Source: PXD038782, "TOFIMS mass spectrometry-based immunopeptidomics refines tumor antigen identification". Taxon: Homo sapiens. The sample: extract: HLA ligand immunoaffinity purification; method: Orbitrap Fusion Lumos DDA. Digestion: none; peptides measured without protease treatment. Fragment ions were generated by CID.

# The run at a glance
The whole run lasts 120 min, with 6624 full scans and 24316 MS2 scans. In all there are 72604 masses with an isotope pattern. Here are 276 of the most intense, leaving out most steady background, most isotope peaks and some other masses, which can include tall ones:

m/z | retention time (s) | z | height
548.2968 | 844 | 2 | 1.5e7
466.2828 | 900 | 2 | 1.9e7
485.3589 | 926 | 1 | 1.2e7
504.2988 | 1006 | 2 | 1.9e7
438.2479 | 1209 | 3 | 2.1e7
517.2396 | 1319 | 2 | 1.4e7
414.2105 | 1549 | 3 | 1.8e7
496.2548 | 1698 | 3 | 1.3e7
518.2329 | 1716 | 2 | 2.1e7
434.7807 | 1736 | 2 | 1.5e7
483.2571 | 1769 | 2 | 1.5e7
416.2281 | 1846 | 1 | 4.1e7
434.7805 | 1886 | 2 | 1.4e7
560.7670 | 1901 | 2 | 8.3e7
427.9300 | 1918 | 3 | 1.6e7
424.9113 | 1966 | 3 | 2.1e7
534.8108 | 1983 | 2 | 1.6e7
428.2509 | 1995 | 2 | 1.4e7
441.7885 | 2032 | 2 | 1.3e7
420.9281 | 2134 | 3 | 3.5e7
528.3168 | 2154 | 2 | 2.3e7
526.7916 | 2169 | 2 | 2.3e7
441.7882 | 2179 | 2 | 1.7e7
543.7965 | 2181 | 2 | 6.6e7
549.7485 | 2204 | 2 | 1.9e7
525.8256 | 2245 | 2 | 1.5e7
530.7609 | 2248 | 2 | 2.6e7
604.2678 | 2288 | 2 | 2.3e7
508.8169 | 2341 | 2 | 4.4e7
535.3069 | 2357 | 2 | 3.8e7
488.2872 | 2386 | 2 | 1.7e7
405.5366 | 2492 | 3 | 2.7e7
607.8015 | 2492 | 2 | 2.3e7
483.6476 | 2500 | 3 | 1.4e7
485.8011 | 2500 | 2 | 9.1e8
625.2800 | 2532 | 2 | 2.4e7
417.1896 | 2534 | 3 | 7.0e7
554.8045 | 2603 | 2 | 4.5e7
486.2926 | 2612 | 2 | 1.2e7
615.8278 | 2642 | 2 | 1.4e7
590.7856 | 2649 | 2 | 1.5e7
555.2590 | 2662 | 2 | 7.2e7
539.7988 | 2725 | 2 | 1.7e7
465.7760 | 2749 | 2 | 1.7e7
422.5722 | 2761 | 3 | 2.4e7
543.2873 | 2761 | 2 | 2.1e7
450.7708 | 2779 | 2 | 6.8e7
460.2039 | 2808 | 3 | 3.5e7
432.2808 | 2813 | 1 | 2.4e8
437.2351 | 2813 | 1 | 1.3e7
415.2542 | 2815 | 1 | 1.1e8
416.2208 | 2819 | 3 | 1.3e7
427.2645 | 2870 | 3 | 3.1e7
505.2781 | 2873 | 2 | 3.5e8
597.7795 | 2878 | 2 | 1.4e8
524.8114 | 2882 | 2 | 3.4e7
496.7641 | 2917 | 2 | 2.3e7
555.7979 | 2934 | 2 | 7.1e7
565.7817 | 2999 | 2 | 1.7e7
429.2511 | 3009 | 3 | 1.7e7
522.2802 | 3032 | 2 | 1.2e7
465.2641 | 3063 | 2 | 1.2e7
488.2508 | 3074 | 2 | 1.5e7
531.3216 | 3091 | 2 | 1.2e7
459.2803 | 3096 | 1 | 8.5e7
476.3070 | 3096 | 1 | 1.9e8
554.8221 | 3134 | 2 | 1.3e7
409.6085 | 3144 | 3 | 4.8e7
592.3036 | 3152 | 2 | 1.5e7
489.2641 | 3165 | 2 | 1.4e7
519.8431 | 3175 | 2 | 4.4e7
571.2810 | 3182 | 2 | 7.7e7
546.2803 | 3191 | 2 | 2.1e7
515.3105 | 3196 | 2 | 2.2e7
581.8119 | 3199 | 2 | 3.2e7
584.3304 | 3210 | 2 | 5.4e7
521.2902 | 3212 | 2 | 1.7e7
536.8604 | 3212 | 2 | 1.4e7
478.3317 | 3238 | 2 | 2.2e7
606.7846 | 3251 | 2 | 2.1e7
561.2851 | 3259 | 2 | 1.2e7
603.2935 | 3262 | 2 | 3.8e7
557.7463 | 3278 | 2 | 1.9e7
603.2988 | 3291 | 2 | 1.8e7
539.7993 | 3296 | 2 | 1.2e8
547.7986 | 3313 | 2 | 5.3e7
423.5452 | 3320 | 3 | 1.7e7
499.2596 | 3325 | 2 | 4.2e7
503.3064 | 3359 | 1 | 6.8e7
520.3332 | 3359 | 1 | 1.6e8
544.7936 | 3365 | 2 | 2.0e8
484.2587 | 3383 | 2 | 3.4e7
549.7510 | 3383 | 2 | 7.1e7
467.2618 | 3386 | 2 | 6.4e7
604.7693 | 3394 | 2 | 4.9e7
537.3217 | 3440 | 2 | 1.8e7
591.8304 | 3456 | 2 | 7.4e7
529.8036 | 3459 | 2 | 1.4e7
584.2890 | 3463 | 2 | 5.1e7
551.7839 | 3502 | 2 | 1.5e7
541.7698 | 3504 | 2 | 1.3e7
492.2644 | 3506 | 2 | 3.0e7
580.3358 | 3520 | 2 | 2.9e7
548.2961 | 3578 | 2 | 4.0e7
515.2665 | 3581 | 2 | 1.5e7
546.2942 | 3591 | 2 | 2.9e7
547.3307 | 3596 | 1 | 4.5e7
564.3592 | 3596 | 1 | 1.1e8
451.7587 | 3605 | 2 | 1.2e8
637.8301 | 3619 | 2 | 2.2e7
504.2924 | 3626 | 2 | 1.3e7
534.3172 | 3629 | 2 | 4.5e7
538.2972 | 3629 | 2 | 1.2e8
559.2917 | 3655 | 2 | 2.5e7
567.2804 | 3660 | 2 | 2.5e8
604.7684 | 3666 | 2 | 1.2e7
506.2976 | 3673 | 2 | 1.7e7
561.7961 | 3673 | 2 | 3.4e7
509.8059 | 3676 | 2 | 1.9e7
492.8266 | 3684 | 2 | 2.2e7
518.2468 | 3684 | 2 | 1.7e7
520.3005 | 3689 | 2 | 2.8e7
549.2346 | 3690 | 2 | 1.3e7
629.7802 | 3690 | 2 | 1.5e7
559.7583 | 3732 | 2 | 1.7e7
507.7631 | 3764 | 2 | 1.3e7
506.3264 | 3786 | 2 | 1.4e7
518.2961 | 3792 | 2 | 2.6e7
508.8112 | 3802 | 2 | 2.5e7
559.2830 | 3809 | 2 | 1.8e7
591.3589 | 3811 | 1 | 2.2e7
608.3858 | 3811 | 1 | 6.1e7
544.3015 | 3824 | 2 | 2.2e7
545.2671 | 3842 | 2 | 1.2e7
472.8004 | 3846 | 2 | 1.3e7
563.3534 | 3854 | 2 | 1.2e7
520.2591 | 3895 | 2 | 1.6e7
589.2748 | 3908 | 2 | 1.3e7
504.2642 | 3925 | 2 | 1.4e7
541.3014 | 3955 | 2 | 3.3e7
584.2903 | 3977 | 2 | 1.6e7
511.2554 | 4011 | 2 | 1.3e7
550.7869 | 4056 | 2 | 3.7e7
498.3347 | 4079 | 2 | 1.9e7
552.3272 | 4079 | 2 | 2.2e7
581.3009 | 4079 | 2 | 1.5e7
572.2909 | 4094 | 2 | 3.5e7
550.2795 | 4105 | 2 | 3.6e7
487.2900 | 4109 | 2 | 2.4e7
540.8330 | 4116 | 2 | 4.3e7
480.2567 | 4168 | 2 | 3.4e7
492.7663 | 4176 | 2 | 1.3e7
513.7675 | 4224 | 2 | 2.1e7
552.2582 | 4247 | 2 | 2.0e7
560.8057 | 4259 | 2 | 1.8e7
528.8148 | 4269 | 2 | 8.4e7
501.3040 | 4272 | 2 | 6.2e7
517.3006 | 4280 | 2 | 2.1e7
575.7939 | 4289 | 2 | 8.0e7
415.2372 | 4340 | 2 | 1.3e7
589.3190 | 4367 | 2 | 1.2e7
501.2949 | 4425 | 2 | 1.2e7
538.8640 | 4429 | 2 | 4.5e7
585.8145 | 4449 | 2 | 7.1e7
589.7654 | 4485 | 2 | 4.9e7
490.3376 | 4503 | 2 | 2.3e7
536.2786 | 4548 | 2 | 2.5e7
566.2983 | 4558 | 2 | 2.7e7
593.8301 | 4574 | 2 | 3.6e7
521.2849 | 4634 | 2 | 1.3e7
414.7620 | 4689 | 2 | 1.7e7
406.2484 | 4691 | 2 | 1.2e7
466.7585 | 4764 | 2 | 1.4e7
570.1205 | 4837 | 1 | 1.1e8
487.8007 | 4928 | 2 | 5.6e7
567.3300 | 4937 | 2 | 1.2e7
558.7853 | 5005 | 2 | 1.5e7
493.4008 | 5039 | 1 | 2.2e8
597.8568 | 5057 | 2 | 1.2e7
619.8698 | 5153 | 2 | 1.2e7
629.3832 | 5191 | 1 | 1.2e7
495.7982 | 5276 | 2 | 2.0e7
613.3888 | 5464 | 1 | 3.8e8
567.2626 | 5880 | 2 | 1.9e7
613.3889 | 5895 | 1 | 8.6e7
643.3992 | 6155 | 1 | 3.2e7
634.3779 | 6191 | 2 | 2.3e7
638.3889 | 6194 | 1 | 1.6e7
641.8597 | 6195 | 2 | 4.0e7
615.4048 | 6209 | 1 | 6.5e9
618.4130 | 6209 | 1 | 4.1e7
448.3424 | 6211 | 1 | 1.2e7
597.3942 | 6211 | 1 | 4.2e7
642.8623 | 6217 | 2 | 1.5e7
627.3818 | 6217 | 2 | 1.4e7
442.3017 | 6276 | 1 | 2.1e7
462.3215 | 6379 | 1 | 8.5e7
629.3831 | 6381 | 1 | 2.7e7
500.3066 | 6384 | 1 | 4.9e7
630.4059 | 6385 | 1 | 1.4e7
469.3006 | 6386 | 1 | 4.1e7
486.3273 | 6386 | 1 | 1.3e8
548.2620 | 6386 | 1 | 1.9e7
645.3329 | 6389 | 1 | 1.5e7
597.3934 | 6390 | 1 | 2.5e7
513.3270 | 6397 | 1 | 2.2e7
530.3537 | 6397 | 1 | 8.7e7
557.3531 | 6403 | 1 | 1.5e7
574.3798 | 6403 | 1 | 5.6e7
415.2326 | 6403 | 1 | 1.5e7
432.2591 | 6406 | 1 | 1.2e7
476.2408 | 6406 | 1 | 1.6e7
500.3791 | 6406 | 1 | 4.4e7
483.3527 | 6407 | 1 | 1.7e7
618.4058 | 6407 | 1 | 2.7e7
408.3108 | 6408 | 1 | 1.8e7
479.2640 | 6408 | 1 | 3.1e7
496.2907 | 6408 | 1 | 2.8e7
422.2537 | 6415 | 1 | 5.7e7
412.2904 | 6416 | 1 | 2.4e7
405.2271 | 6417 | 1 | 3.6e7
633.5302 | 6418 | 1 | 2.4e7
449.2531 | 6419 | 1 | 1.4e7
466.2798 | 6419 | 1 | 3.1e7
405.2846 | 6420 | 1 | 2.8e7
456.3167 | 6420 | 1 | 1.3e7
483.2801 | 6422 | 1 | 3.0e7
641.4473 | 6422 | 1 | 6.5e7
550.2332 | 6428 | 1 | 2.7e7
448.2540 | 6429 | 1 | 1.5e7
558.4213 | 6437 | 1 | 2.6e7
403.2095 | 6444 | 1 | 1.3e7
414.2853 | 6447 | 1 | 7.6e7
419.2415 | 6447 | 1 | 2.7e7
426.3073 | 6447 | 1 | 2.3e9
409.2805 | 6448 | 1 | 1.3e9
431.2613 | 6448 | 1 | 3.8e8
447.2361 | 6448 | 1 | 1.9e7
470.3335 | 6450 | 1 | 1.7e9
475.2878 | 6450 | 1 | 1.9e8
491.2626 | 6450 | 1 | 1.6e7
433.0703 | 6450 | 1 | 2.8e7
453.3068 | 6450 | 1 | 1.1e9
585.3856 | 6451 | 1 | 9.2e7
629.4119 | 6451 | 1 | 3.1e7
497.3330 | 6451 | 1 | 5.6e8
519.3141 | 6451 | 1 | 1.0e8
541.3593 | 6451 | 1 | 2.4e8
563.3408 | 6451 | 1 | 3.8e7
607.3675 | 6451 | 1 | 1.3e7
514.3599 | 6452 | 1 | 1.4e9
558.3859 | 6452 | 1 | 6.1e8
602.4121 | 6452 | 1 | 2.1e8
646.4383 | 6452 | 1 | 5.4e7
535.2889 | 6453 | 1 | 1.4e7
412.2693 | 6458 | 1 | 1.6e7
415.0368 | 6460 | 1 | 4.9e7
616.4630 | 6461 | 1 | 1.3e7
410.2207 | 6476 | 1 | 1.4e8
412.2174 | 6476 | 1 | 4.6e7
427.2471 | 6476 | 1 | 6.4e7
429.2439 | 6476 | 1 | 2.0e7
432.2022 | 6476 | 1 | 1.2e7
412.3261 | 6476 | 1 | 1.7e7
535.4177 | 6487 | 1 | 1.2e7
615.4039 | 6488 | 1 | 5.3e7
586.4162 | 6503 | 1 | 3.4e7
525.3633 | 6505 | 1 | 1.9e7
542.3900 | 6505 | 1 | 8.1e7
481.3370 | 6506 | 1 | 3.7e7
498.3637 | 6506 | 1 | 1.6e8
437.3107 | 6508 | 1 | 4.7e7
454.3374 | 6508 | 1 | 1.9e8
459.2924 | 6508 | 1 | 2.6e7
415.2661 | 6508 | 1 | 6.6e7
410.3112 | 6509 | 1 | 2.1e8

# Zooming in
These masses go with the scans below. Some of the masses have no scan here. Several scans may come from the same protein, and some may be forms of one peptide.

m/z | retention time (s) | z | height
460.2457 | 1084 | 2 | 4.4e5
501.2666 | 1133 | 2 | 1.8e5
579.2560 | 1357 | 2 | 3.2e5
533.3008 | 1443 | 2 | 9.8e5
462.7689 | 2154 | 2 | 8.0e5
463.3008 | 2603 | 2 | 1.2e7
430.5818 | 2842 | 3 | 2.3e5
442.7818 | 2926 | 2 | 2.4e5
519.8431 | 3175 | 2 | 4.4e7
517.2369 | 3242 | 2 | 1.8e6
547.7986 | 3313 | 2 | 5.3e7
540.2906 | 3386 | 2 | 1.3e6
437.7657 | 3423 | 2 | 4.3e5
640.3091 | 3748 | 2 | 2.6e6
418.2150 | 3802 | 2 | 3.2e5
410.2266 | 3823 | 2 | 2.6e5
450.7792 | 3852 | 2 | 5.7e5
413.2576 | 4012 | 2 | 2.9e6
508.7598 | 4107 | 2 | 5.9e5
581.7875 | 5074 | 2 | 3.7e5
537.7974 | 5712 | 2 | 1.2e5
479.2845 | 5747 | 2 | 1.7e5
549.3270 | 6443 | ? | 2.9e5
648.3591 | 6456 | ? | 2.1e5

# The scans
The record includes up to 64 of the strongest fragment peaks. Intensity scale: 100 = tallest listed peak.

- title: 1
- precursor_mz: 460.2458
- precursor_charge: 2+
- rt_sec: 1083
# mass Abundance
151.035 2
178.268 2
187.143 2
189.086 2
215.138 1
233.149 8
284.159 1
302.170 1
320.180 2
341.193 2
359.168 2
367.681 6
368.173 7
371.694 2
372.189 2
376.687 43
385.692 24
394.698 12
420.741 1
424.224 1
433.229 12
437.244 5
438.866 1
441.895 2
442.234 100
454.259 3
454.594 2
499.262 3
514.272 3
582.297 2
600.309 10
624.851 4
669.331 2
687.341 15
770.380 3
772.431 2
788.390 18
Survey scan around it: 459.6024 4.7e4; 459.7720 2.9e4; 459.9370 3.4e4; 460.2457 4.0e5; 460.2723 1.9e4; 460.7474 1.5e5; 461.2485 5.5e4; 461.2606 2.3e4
Explained peaks: 233.149 is y2 +TL, 320.180 is y3 +S, 341.193 is b3 +SPR, 499.262 is b5 +GT, 600.309 is b6 +T, 687.341 is b7 +S, 788.390 is b8 +T, 394.698 is b8^2+, 215.138 is y2-H2O, 302.170 is y3-H2O, 582.297 is b6-H2O, 669.331 is b7-H2O, 770.380 is b8-H2O, 385.692 is b8-H2O^2+
Candidate: SPRGTTSTL
Confidence: 65%
Lower-ranked matches: PSRTGTSTL 20%
Another sequence also explains some of the peaks.

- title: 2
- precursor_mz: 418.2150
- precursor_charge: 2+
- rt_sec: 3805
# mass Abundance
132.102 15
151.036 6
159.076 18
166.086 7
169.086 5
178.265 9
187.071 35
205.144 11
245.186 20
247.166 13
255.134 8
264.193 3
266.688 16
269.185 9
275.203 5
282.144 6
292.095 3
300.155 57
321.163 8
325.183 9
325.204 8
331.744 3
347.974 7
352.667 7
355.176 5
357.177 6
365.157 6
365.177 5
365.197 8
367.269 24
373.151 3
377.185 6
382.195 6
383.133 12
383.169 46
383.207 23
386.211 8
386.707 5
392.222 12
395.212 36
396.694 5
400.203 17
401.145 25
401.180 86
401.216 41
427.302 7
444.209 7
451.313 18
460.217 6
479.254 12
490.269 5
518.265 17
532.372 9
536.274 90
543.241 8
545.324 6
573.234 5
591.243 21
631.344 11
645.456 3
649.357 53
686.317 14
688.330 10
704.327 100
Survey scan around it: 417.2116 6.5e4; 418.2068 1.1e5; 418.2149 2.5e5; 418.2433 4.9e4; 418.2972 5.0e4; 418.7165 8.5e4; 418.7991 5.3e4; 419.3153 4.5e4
Explained peaks: 132.102 is y1 +I, 245.186 is y2 +L, 392.222 is y3 +M[Oxidation], 479.254 is y4 +S, 536.274 is y5 +G, 649.357 is y6 +L, 187.071 is b2 +DA, 300.155 is b3 +L, 357.177 is b4 +G, 444.209 is b5 +S, 591.243 is b6 +M[Oxidation], 704.327 is b7 +L, 518.265 is y5-H2O, 631.344 is y6-H2O, 282.144 is b3-H2O, 573.234 is b6-H2O, 686.317 is b7-H2O, 159.076 is a2, 292.095 is internal-GSM[Oxidation]
Candidate: DALGSM[Oxidation]LI
Confidence: 99%
Lower-ranked matches: none close

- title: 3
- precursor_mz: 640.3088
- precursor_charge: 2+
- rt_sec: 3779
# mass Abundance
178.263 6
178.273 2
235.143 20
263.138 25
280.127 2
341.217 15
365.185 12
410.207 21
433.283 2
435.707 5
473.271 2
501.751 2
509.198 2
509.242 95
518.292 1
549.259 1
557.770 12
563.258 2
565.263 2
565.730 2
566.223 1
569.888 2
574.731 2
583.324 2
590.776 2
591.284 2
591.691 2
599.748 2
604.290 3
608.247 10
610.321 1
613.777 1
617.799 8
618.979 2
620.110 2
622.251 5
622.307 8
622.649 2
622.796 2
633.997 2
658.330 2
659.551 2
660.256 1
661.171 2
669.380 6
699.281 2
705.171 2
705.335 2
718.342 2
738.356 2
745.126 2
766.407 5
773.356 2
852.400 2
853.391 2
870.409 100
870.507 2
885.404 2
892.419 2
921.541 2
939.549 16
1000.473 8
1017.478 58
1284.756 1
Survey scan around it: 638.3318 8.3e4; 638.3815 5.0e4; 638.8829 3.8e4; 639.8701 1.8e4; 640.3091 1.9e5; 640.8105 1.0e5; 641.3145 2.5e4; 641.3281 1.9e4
Explained peaks: 280.127 is y2 +NF, 658.330 is y5 +QHI, 773.356 is y6 +D, 870.409 is y7 +P, 435.707 is y7^2+, 1017.478 is y8 +F, 509.242 is y8^2+, 590.776 is y9^2+ +Y, 263.138 is b2 +VY, 410.207 is b3 +F, 557.770 is b9^2+, 852.400 is y7-H2O, 549.259 is b9-NH3^2+, 235.143 is a2, 591.284 is internal-PDQHI, 705.335 is internal-PDQHIN
Candidate: VYFPDQHINF
Confidence: 99%
Lower-ranked matches: none close

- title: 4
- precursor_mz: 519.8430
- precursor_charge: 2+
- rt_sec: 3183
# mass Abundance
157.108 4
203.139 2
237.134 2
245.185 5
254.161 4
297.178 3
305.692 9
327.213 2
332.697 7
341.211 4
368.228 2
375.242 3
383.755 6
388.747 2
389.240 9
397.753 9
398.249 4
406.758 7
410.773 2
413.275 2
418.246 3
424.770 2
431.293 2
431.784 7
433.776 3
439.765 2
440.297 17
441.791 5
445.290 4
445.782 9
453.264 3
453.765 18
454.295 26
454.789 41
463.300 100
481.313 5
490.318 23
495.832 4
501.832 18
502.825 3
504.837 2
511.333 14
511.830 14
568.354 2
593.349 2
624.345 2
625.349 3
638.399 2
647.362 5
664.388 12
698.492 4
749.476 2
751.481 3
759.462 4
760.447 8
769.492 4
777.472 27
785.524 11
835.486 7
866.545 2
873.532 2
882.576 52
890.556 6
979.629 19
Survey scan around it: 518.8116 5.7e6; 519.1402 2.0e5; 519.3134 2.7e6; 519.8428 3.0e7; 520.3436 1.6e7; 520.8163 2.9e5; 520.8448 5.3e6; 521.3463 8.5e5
Explained peaks: 245.185 is y2 +LL, 698.492 is y6, 785.524 is y7 +S, 882.576 is y8 +P, 441.791 is y8^2+, 254.161 is b2 +RP, 305.692 is b5^2+ +SLR, 341.211 is b6^2+ +A, 397.753 is b7^2+ +L, 454.295 is b8^2+ +L, 237.134 is b2-NH3, 593.349 is b5-NH3, 297.178 is b5-NH3^2+, 664.388 is b6-NH3, 332.697 is b6-NH3^2+, 777.472 is b7-NH3, 388.747 is b7-H2O^2+, 389.240 is b7-NH3^2+, 890.556 is b8-NH3, 445.290 is b8-H2O^2+, 445.782 is b8-NH3^2+, 511.333 is p-NH3^2+, 638.399 is internal-PSLRAL, 511.830 is p-NH3^2+ 13C
Candidate: RPSLRALLL
Confidence: 99%
Lower-ranked matches: none close

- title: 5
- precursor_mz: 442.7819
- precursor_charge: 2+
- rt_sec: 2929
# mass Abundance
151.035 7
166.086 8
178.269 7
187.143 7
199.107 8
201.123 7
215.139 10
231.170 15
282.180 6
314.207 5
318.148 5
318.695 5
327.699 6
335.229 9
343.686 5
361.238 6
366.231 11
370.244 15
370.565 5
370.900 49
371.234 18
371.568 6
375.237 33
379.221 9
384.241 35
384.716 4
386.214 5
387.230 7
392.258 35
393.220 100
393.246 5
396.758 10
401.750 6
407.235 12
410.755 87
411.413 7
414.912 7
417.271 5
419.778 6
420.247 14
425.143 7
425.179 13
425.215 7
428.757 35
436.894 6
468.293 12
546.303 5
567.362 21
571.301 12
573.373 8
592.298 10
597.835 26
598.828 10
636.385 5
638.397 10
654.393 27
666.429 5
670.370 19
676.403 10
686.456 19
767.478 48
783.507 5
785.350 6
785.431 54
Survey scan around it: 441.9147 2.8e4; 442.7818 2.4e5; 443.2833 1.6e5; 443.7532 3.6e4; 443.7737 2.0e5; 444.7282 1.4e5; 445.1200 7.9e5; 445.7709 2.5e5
Explained peaks: 231.170 is y2 +LV, 417.271 is y4 +VS, 573.373 is y5 +R, 686.456 is y6 +L, 783.507 is y7 +P, 392.258 is y7^2+, 199.107 is b2 +TP, 468.293 is b4 +LR, 567.362 is b5 +V, 654.393 is b6 +S, 327.699 is b6^2+, 767.478 is b7 +L, 384.241 is b7^2+, 636.385 is b6-H2O, 318.695 is b6-H2O^2+, 375.237 is b7-H2O^2+, 666.429 is internal-PLRVSL
Candidate: TPLRVSLV
Confidence: 99%
Lower-ranked matches: none close

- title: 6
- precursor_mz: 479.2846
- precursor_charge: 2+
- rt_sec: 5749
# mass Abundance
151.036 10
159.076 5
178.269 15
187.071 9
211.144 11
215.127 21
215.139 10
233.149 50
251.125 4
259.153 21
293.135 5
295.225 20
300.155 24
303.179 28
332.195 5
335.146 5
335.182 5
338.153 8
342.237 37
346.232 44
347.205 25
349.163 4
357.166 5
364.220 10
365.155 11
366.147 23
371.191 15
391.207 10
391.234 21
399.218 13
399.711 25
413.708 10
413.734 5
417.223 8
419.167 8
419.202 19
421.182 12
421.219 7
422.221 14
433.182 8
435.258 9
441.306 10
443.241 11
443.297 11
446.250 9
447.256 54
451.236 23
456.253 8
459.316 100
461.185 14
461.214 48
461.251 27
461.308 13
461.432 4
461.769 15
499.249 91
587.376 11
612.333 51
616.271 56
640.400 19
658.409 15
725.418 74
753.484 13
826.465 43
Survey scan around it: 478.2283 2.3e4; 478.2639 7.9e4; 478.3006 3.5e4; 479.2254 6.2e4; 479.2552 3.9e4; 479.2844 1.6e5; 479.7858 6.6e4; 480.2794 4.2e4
Explained peaks: 233.149 is y2 +TL, 346.232 is y3 +L, 459.316 is y4 +L, 587.376 is y5 +Q, 658.409 is y6 +A, 187.071 is b2 +DA, 300.155 is b3 +L, 371.191 is b4 +A, 499.249 is b5 +Q, 612.333 is b6 +L, 725.418 is b7 +L, 826.465 is b8 +T, 215.139 is y2-H2O, 441.306 is y4-H2O, 640.400 is y6-H2O, 753.484 is y7-H2O, 159.076 is a2
Candidate: DALAQLLTL
Confidence: 99%
Lower-ranked matches: none close

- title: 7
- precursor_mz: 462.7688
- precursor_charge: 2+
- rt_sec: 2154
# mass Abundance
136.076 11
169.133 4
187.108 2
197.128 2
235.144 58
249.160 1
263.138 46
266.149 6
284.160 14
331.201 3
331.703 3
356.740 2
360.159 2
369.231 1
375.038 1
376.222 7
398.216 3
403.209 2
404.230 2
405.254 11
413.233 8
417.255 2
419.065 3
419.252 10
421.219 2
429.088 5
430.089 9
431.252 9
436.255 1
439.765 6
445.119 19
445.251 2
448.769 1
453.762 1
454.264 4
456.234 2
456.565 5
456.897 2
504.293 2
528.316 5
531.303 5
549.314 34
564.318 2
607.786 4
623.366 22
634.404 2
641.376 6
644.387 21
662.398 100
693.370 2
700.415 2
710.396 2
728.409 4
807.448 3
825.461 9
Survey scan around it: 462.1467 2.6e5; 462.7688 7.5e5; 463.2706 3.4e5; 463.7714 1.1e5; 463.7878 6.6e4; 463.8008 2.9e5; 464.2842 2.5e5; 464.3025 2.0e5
Explained peaks: 263.138 is y2 +ML, 376.222 is y3 +L, 641.376 is y5 +HK, 728.409 is y6 +S, 825.461 is y7 +P, 413.233 is y7^2+, 197.128 is b2 +VP, 284.160 is b3 +S, 421.219 is b4 +H, 549.314 is b5 +K, 662.398 is b6 +L, 331.703 is b6^2+, 710.396 is y6-H2O, 807.448 is y7-H2O, 404.230 is y7-H2O^2+, 266.149 is b3-H2O, 403.209 is b4-H2O, 531.303 is b5-H2O, 644.387 is b6-H2O, 169.133 is a2, 634.404 is a6, 453.762 is p-H2O^2+
Candidate: VPSHKLML
Confidence: 95%
Lower-ranked matches: none close

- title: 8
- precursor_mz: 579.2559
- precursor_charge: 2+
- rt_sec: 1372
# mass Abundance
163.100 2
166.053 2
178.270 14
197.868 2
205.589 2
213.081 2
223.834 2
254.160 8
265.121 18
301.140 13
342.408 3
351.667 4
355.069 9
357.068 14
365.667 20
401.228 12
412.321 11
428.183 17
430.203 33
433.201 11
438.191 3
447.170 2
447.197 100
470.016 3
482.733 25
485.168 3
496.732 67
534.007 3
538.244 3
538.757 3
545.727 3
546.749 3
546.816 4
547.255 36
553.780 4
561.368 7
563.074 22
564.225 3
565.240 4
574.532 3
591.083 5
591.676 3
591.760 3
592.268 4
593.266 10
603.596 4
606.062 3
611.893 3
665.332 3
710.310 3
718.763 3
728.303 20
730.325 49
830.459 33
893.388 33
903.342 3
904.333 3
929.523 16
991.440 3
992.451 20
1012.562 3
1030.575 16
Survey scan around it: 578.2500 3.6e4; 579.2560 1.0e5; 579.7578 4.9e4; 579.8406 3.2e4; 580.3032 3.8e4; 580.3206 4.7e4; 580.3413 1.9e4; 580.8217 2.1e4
Explained peaks: 166.053 is y1 +M[Oxidation], 265.121 is y2 +V, 428.183 is y3 +Y, 565.240 is y4 +H, 728.303 is y5 +Y, 430.203 is b4, 593.266 is b5 +Y, 730.325 is b6 +H, 365.667 is b6^2+, 893.388 is b7 +Y, 447.197 is b7^2+, 992.451 is b8 +V, 496.732 is b8^2+, 438.191 is b7-H2O^2+, 547.255 is p-CH4SO^2+
Candidate: SRADYHYVM[Oxidation]
Confidence: 99%
Lower-ranked matches: none close
Likely co-fragmented peptide: KTVPVEAVTSK, 2+, precursor 579.84. Ions: 830.459 is y8, 929.523 is y9, 1012.562 is b10, 1030.575 is y10

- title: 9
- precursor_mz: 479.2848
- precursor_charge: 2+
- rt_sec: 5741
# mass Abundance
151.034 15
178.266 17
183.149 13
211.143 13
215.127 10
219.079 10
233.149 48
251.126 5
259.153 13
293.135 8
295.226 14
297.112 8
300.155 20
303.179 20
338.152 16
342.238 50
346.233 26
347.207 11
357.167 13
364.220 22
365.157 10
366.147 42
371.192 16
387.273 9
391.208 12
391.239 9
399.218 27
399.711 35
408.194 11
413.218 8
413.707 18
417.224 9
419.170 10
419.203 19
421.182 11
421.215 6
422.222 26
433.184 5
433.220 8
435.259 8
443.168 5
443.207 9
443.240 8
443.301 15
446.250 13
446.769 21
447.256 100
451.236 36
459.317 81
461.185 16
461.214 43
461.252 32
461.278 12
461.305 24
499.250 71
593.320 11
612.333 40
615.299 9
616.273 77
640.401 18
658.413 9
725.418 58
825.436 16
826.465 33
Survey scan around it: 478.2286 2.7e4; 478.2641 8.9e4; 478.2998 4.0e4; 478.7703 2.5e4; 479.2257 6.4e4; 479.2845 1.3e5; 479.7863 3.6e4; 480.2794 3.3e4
Same precursor as scan 6 and at about the same time. Recurring here: scan 6's b5, b6, b7, b8, y2, y3, y4 and y6.
Explained peaks: 233.149 is y2 +TL, 346.233 is y3 +L, 459.317 is y4 +L, 658.413 is y6 +AQ, 300.155 is b3 +DAL, 371.192 is b4 +A, 499.250 is b5 +Q, 612.333 is b6 +L, 725.418 is b7 +L, 826.465 is b8 +T, 640.401 is y6-H2O
Candidate: DALAQLLTL
Confidence: 99%
Lower-ranked matches: none close

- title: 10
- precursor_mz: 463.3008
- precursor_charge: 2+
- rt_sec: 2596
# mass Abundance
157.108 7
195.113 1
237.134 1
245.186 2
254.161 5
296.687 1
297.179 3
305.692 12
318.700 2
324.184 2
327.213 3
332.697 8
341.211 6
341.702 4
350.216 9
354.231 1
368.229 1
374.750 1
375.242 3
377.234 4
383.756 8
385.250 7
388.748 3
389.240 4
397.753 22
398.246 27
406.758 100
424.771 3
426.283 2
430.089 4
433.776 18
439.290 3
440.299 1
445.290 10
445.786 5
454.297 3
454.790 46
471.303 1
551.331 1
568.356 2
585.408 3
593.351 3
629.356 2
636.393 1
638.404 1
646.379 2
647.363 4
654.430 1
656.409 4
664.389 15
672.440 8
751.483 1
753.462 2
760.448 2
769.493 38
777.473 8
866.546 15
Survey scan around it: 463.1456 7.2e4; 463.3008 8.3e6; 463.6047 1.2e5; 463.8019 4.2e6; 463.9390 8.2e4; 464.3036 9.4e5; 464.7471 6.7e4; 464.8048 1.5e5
Relative to scan 4, the neutral mass is about 113.08 Da lighter. Shared peaks include that scan's b2, b5^2+, b6^2+, b7^2+ and y2. Moved by the same mass, divided by the ion's charge: that scan's y6 to 585.408 (y5 here), y7 to 672.440 (y6 here), y8 to 769.493 (y7 here), y8^2+ to 385.250 (y7^2+ here).
Explained peaks: 245.186 is y2 +LL, 585.408 is y5 +LRA, 672.440 is y6 +S, 769.493 is y7 +P, 385.250 is y7^2+, 254.161 is b2 +RP, 305.692 is b5^2+ +SLR, 341.211 is b6^2+ +A, 397.753 is b7^2+ +L, 654.430 is y6-H2O, 751.483 is y7-H2O, 237.134 is b2-NH3, 593.351 is b5-NH3, 296.687 is b5-H2O^2+, 297.179 is b5-NH3^2+, 664.389 is b6-NH3, 332.697 is b6-NH3^2+, 777.473 is b7-NH3, 388.748 is b7-H2O^2+, 389.240 is b7-NH3^2+, 454.297 is p-H2O^2+, 454.790 is p-NH3^2+
Candidate: RPSLRALL
Confidence: 99%
Lower-ranked matches: none close

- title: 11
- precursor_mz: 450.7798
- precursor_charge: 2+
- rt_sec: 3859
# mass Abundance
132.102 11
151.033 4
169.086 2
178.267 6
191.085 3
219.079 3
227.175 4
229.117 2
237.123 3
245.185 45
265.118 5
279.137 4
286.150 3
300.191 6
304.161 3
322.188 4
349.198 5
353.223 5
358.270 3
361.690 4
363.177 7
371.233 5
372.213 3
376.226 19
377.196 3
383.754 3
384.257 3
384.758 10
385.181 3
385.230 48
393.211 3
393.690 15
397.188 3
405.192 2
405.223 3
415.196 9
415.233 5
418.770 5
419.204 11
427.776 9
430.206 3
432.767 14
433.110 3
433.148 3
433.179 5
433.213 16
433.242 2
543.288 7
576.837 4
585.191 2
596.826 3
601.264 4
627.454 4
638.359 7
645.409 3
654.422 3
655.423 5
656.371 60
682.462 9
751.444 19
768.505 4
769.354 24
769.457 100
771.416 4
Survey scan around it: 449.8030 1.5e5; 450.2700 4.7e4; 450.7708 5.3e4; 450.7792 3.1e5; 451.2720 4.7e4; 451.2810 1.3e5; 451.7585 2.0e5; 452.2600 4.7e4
Explained peaks: 132.102 is y1 +I, 245.185 is y2 +I, 358.270 is y3 +I, 627.454 is y5 +RL, 430.206 is b4, 543.288 is b5 +L, 656.371 is b6 +I, 769.457 is b7 +I, 385.230 is b7^2+, 227.175 is y2-H2O, 638.359 is b6-H2O, 751.444 is b7-H2O, 376.226 is b7-H2O^2+
Candidate: SADRLIII
Confidence: 90%
Lower-ranked matches: none close

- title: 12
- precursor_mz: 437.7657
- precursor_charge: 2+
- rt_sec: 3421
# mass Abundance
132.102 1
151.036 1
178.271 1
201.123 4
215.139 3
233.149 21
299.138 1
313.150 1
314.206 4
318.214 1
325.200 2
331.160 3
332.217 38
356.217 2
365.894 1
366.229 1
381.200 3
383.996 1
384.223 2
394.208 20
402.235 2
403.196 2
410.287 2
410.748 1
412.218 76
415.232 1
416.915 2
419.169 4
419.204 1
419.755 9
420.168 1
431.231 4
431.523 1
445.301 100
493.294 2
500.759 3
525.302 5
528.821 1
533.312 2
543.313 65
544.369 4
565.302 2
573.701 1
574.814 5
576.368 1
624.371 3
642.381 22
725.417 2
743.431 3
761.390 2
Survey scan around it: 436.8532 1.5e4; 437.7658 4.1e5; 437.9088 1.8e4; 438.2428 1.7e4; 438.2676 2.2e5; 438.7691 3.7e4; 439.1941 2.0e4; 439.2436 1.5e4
Explained peaks: 132.102 is y1 +L, 233.149 is y2 +T, 332.217 is y3 +V, 445.301 is y4 +L, 544.369 is y5 +V, 331.160 is b4, 543.313 is b6 +VL, 642.381 is b7 +V, 743.431 is b8 +T, 215.139 is y2-H2O, 314.206 is y3-H2O, 313.150 is b4-H2O, 412.218 is b5-H2O, 525.302 is b6-H2O, 624.371 is b7-H2O, 725.417 is b8-H2O, 201.123 is internal-TV
Candidate: GTATVLVTL
Confidence: 99%
Lower-ranked matches: none close

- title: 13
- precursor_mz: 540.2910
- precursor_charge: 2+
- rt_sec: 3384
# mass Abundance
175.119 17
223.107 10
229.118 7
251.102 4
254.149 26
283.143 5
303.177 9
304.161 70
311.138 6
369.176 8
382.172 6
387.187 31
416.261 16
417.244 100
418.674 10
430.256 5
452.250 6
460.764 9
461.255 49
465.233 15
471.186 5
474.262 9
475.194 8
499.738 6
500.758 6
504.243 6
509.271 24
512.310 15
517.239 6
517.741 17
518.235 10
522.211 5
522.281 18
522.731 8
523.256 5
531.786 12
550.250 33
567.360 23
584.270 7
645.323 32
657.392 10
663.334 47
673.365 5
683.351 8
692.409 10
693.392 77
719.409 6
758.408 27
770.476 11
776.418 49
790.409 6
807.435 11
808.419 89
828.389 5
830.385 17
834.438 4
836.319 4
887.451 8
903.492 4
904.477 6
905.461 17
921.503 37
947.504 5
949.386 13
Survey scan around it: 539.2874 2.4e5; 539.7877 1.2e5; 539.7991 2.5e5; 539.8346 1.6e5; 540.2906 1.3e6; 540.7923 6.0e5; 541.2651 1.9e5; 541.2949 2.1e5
Explained peaks: 175.119 is y1 +R, 304.161 is y2 +E, 417.244 is y3 +I, 693.392 is y5 +YI, 387.187 is b4, 550.250 is b5 +Y, 663.334 is b6 +I, 776.418 is b7 +I, 905.461 is b8 +E, 369.176 is b4-H2O, 645.323 is b6-H2O, 758.408 is b7-H2O, 887.451 is b8-H2O
Candidate: EISGYIIER
Confidence: 95%
Lower-ranked matches: none close

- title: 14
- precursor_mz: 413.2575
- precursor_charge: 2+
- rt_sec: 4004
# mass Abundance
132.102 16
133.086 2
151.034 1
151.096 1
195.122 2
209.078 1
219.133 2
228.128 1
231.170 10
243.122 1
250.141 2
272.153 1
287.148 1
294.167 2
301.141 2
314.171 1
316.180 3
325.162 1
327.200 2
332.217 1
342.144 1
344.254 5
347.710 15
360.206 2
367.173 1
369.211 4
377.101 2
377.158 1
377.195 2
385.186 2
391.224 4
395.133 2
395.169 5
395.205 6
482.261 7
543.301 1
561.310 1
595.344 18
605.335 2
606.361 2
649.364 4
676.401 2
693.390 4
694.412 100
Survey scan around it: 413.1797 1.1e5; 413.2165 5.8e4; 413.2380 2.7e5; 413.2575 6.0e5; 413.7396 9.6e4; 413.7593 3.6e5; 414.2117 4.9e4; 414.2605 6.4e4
Explained peaks: 132.102 is y1 +L, 231.170 is y2 +V, 344.254 is y3 +L, 314.171 is b3 +LAE, 482.261 is b5 +AP, 595.344 is b6 +L, 694.412 is b7 +V, 676.401 is b7-H2O
Candidate: LAEAPLVL
Confidence: 45%
Lower-ranked matches: SPPTVLVI 35%; anything else 20%
Another sequence also explains some of the peaks.

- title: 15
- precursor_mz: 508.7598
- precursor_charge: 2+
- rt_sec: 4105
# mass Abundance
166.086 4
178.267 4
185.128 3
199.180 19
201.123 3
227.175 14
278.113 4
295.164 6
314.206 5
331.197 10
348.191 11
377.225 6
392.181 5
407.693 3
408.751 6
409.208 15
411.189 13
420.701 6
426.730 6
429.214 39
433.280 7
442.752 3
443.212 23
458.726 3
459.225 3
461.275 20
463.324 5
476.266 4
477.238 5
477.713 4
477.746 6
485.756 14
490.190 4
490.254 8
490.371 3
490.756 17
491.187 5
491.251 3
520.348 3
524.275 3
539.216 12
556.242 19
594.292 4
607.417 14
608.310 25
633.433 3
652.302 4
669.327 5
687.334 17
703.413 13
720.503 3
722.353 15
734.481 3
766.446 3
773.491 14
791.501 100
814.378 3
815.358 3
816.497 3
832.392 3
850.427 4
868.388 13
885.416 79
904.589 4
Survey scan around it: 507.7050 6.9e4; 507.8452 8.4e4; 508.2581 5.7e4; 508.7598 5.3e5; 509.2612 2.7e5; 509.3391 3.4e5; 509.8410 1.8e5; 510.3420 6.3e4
Explained peaks: 295.164 is y2 +YI, 409.208 is y3 +N, 556.242 is y4 +M[Oxidation], 669.327 is y5 +I, 832.392 is y6 +Y, 185.128 is b2 +LA, 348.191 is b3 +Y, 461.275 is b4 +I, 608.310 is b5 +M[Oxidation], 722.353 is b6 +N, 885.416 is b7 +Y, 392.181 is y3-NH3, 539.216 is y4-NH3, 652.302 is y5-NH3, 815.358 is y6-NH3, 868.388 is b7-NH3, 433.280 is a4
Candidate: LAYIM[Oxidation]NYI
Confidence: 99%
Lower-ranked matches: none close
Likely co-fragmented peptide: IIGTIFIIK, 2+, precursor 509.34. Ions: 227.175 is b2, 520.348 is y4, 633.433 is y5, 734.481 is y6, 791.501 is y7, 904.589 is y8

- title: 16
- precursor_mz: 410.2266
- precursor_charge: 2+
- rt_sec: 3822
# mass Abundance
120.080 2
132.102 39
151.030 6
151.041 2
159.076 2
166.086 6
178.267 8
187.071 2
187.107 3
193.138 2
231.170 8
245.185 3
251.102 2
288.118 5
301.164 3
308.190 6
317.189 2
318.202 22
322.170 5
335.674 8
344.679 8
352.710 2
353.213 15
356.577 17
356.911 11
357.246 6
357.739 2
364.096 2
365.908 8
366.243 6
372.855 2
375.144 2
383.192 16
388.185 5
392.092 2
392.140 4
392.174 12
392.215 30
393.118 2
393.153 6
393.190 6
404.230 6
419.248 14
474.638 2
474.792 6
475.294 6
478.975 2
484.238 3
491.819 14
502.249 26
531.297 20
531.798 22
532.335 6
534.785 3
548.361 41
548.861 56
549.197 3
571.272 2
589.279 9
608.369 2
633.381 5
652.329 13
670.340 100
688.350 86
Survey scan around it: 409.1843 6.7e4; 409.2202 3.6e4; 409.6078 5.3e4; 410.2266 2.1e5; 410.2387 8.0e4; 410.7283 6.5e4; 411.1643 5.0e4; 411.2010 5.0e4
Explained peaks: 132.102 is y1 +I, 231.170 is y2 +V, 318.202 is y3 +S, 419.248 is y4 +T, 532.335 is y5 +L, 633.381 is y6 +T, 187.071 is b2 +DA, 288.118 is b3 +T, 502.249 is b5 +LT, 589.279 is b6 +S, 688.350 is b7 +V, 383.192 is b4-H2O, 484.238 is b5-H2O, 571.272 is b6-H2O, 670.340 is b7-H2O, 159.076 is a2, 187.107 is internal-SV
Candidate: DATLTSVI
Confidence: 95%
Lower-ranked matches: none close

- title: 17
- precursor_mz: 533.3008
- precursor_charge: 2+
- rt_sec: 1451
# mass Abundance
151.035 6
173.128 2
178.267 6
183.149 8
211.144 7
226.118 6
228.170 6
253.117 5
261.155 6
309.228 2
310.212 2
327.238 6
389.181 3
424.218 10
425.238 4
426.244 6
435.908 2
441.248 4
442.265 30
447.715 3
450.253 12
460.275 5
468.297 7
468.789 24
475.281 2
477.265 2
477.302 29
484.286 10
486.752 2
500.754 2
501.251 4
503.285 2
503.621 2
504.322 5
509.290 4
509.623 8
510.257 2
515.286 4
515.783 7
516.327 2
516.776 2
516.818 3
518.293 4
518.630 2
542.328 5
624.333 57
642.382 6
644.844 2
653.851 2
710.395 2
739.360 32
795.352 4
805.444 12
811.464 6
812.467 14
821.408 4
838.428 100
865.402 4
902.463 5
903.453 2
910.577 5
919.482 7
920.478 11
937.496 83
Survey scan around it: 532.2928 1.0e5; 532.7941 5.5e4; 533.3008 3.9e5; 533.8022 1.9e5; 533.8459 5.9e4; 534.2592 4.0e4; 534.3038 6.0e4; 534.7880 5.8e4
Explained peaks: 261.155 is y2 +NK, 424.218 is y3 +Y, 624.333 is y5 +SL, 739.360 is y6 +D, 838.428 is y7 +V, 937.496 is y8 +V, 228.170 is b2 +KV, 327.238 is b3 +V, 442.265 is b4 +D, 642.382 is b6 +SL, 805.444 is b7 +Y, 919.482 is b8 +N, 821.408 is y7-NH3, 920.478 is y8-NH3, 211.144 is b2-NH3, 309.228 is b3-H2O, 310.212 is b3-NH3, 425.238 is b4-NH3, 902.463 is b8-NH3
Candidate: KVVDSLYNK
Confidence: 99%
Lower-ranked matches: none close

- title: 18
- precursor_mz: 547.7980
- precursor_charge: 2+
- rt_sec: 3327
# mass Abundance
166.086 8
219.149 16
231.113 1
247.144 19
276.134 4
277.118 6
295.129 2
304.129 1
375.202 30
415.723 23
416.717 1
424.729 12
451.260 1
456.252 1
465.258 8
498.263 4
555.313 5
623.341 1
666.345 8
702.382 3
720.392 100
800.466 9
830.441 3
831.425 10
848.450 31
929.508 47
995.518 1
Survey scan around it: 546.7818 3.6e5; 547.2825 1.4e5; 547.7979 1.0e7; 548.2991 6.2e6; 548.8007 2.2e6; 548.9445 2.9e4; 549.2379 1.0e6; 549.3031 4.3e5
Explained peaks: 166.086 is y1 +F, 295.129 is y2 +E, 623.341 is y5 +KSL, 720.392 is y6 +P, 848.450 is y7 +Q, 424.729 is y7^2+, 995.518 is y8 +F, 498.263 is y8^2+, 247.144 is b2 +VF, 375.202 is b3 +Q, 800.466 is b7, 929.508 is b8 +E, 465.258 is b8^2+, 277.118 is y2-H2O, 702.382 is y6-H2O, 830.441 is y7-H2O, 831.425 is y7-NH3, 415.723 is y7-H2O^2+, 456.252 is b8-H2O^2+, 219.149 is a2, 276.134 is internal-FQ, 555.313 is internal-PKSLE
Candidate: VFQPKSLEF
Confidence: 99%
Lower-ranked matches: none close

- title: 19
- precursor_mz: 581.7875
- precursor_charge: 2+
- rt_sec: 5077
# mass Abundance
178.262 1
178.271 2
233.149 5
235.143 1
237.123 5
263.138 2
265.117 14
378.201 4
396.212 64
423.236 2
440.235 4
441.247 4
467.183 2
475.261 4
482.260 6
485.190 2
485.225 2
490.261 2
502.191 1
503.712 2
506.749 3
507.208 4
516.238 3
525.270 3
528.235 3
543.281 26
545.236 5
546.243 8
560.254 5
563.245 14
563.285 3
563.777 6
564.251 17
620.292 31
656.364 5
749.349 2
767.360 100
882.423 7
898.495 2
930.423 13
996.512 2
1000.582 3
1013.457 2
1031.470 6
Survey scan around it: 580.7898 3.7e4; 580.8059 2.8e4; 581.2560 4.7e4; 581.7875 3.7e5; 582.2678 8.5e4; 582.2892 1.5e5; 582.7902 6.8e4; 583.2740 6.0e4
Explained peaks: 233.149 is y2 +TL, 396.212 is y3 +Y, 543.281 is y4 +F, 656.364 is y5 +L, 263.138 is b2 +VY, 507.208 is b4 +DE, 620.292 is b5 +L, 767.360 is b6 +F, 930.423 is b7 +Y, 1031.470 is b8 +T, 378.201 is y3-H2O, 525.270 is y4-H2O, 882.423 is y7-H2O, 749.349 is b6-H2O, 1013.457 is b8-H2O, 235.143 is a2, 237.123 is internal-YT-CO, 265.117 is internal-YT
Candidate: VYDELFYTL
Confidence: 99%
Lower-ranked matches: none close

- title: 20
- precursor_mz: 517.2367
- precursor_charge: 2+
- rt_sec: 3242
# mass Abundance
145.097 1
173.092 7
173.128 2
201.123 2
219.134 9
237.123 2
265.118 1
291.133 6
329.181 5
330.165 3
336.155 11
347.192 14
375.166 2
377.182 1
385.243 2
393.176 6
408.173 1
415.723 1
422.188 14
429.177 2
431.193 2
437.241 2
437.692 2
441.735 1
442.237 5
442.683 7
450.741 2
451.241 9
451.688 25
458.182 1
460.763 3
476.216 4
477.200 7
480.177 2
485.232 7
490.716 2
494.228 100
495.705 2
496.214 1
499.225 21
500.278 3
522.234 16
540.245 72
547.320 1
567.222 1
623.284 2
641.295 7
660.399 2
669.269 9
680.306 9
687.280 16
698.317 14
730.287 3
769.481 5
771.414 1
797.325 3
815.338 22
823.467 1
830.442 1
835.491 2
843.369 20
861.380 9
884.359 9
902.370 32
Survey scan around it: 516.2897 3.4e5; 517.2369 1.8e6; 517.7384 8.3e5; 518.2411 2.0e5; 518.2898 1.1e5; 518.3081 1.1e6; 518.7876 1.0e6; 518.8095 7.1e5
Explained peaks: 219.134 is y2 +SI, 347.192 is y3 +Q, 494.228 is y4 +M[Oxidation], 641.295 is y5 +F, 698.317 is y6 +G, 861.380 is y7 +Y, 173.092 is b2 +TA, 336.155 is b3 +Y, 393.176 is b4 +G, 540.245 is b5 +F, 687.280 is b6 +M[Oxidation], 815.338 is b7 +Q, 902.370 is b8 +S, 201.123 is y2-H2O, 329.181 is y3-H2O, 330.165 is y3-NH3, 476.216 is y4-H2O, 477.200 is y4-NH3, 623.284 is y5-H2O, 680.306 is y6-H2O, 843.369 is y7-H2O, 375.166 is b4-H2O, 522.234 is b5-H2O, 669.269 is b6-H2O, 797.325 is b7-H2O, 884.359 is b8-H2O, 145.097 is a2
Candidate: TAYGFM[Oxidation]QSI
Confidence: 99%
Lower-ranked matches: none close

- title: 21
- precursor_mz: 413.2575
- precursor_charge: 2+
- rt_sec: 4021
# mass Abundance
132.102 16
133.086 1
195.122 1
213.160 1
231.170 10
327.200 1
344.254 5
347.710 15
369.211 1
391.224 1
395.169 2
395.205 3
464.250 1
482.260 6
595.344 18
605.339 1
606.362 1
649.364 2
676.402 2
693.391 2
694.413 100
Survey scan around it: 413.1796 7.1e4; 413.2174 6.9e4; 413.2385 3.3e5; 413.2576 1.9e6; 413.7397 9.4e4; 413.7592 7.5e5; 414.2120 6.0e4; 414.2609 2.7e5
Explained peaks: 132.102 is y1 +I, 231.170 is y2 +V, 344.254 is y3 +L, 482.260 is b5, 595.344 is b6 +L, 694.413 is b7 +V, 213.160 is y2-H2O, 464.250 is b5-H2O, 676.402 is b7-H2O
Candidate: SPPTVLVI
Confidence: 80%
Lower-ranked matches: SLPPSIVL 10%
Another sequence also explains some of the peaks.

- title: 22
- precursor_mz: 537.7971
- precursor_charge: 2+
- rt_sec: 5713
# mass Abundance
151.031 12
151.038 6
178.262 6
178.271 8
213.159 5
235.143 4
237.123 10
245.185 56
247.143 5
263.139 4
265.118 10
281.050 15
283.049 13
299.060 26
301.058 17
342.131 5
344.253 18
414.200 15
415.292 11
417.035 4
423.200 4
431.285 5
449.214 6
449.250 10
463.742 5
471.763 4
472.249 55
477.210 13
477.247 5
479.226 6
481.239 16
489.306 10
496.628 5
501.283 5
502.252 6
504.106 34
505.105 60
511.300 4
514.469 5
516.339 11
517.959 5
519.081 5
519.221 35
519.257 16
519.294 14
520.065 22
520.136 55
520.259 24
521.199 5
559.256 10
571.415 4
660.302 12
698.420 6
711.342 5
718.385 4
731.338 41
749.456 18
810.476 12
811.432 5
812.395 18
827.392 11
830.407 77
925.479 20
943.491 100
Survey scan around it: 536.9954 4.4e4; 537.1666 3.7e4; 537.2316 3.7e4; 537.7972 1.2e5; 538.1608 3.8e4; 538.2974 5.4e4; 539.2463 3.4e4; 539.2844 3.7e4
Explained peaks: 245.185 is y2 +LI, 344.253 is y3 +V, 415.292 is y4 +A, 516.339 is y5 +T, 810.476 is y7 +FF, 265.118 is b2 +TY, 559.256 is b4 +FF, 660.302 is b5 +T, 731.338 is b6 +A, 830.407 is b7 +V, 943.491 is b8 +L, 812.395 is b7-H2O, 925.479 is b8-H2O, 237.123 is a2
Candidate: TYFFTAVLI
Confidence: 99%
Lower-ranked matches: none close

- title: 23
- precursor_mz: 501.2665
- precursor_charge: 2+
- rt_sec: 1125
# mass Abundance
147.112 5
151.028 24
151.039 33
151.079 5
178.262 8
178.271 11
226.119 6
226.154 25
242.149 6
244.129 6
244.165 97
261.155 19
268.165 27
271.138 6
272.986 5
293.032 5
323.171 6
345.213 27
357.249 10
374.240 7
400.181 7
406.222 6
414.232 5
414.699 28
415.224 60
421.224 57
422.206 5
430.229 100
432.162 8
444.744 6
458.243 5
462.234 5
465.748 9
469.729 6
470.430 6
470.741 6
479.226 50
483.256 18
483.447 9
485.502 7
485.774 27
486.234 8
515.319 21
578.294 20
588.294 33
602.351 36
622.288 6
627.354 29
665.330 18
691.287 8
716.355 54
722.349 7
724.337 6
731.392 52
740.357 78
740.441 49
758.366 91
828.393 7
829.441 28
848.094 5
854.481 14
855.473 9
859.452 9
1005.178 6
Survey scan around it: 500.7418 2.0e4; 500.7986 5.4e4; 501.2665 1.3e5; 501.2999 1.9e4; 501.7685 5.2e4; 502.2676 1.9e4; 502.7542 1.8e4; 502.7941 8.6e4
Explained peaks: 147.112 is y1 +K, 244.165 is y2 +P, 357.249 is y3 +I, 515.319 is y5 +GT, 602.351 is y6 +S, 731.392 is y7 +E, 859.452 is y8 +Q, 430.229 is y8^2+, 465.748 is y9^2+ +A, 271.138 is b3 +AAQ, 400.181 is b4 +E, 758.366 is b8, 226.154 is y2-H2O, 421.224 is y8-H2O^2+, 740.357 is b8-H2O
Candidate: AAQESGTIPK
Confidence: 99%
Lower-ranked matches: none close
Likely co-fragmented peptide: ATYSVGM[Oxidation]QK, 2+, precursor 500.74. Ions: 422.206 is y3, 479.226 is y4, 578.294 is y5, 665.330 is y6, 828.393 is y7

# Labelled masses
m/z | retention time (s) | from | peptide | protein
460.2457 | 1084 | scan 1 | SPRGTTSTL (uncertain) | -
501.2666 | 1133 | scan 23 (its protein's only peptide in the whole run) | AAQESGTIPK | AGPS (rests on one peptide)
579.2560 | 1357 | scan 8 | SRADYHYVM[Oxidation] | PRUNE2
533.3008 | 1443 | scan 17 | KVVDSLYNK | PSMD11
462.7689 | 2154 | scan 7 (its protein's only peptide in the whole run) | VPSHKLML | TAF1A (rests on one peptide)
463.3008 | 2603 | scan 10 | RPSLRALL | IGFBP7
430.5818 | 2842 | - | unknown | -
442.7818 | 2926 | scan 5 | TPLRVSLV | DDX51
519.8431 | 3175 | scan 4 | RPSLRALLL | IGFBP7
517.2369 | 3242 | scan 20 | TAYGFM[Oxidation]QSI | MFSD1
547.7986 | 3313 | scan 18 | VFQPKSLEF | PRUNE2
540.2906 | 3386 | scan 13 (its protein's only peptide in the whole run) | EISGYIIER | TTN (rests on one peptide)
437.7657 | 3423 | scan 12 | GTATVLVTL | CDH5
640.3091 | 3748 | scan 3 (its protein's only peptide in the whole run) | VYFPDQHINF | PARD3B (rests on one peptide)
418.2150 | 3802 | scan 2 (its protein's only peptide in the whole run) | DALGSM[Oxidation]LI | SMN1 (rests on one peptide)
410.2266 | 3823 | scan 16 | DATLTSVI | MBTPS2
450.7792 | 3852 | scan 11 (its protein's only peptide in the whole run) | SADRLIII | WDR5B (rests on one peptide)
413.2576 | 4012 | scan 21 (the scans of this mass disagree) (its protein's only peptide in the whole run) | SPPTVLVI (uncertain) | NAXE, if the peptide is right (rests on one peptide)
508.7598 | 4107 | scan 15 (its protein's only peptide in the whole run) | LAYIM[Oxidation]NYI | CCDC47 (rests on one peptide)
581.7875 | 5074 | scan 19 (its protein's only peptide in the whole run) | VYDELFYTL | EHD4 (rests on one peptide)
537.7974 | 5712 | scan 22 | TYFFTAVLI | MBTPS2
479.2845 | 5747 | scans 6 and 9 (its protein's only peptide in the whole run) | DALAQLLTL | UBR1 (rests on one peptide)
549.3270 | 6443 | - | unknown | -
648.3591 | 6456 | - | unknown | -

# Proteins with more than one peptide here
- Scans 4 and 10: 2 peptides of Insulin-like growth factor-binding protein 7 (IGFBP7, Q16270). These scans cover residues 3-11 of its 282 residues.
- Scans 8 and 18: 2 peptides of Protein prune homolog 2 (PRUNE2, Q8WUY3). These scans cover residues 702-710 and 2931-2939 of its 3088 residues.
- Scans 16 and 22: 2 peptides of Membrane-bound transcription factor site-2 protease (MBTPS2, O43462). These scans cover residues 158-166 and 477-484 of its 519 residues.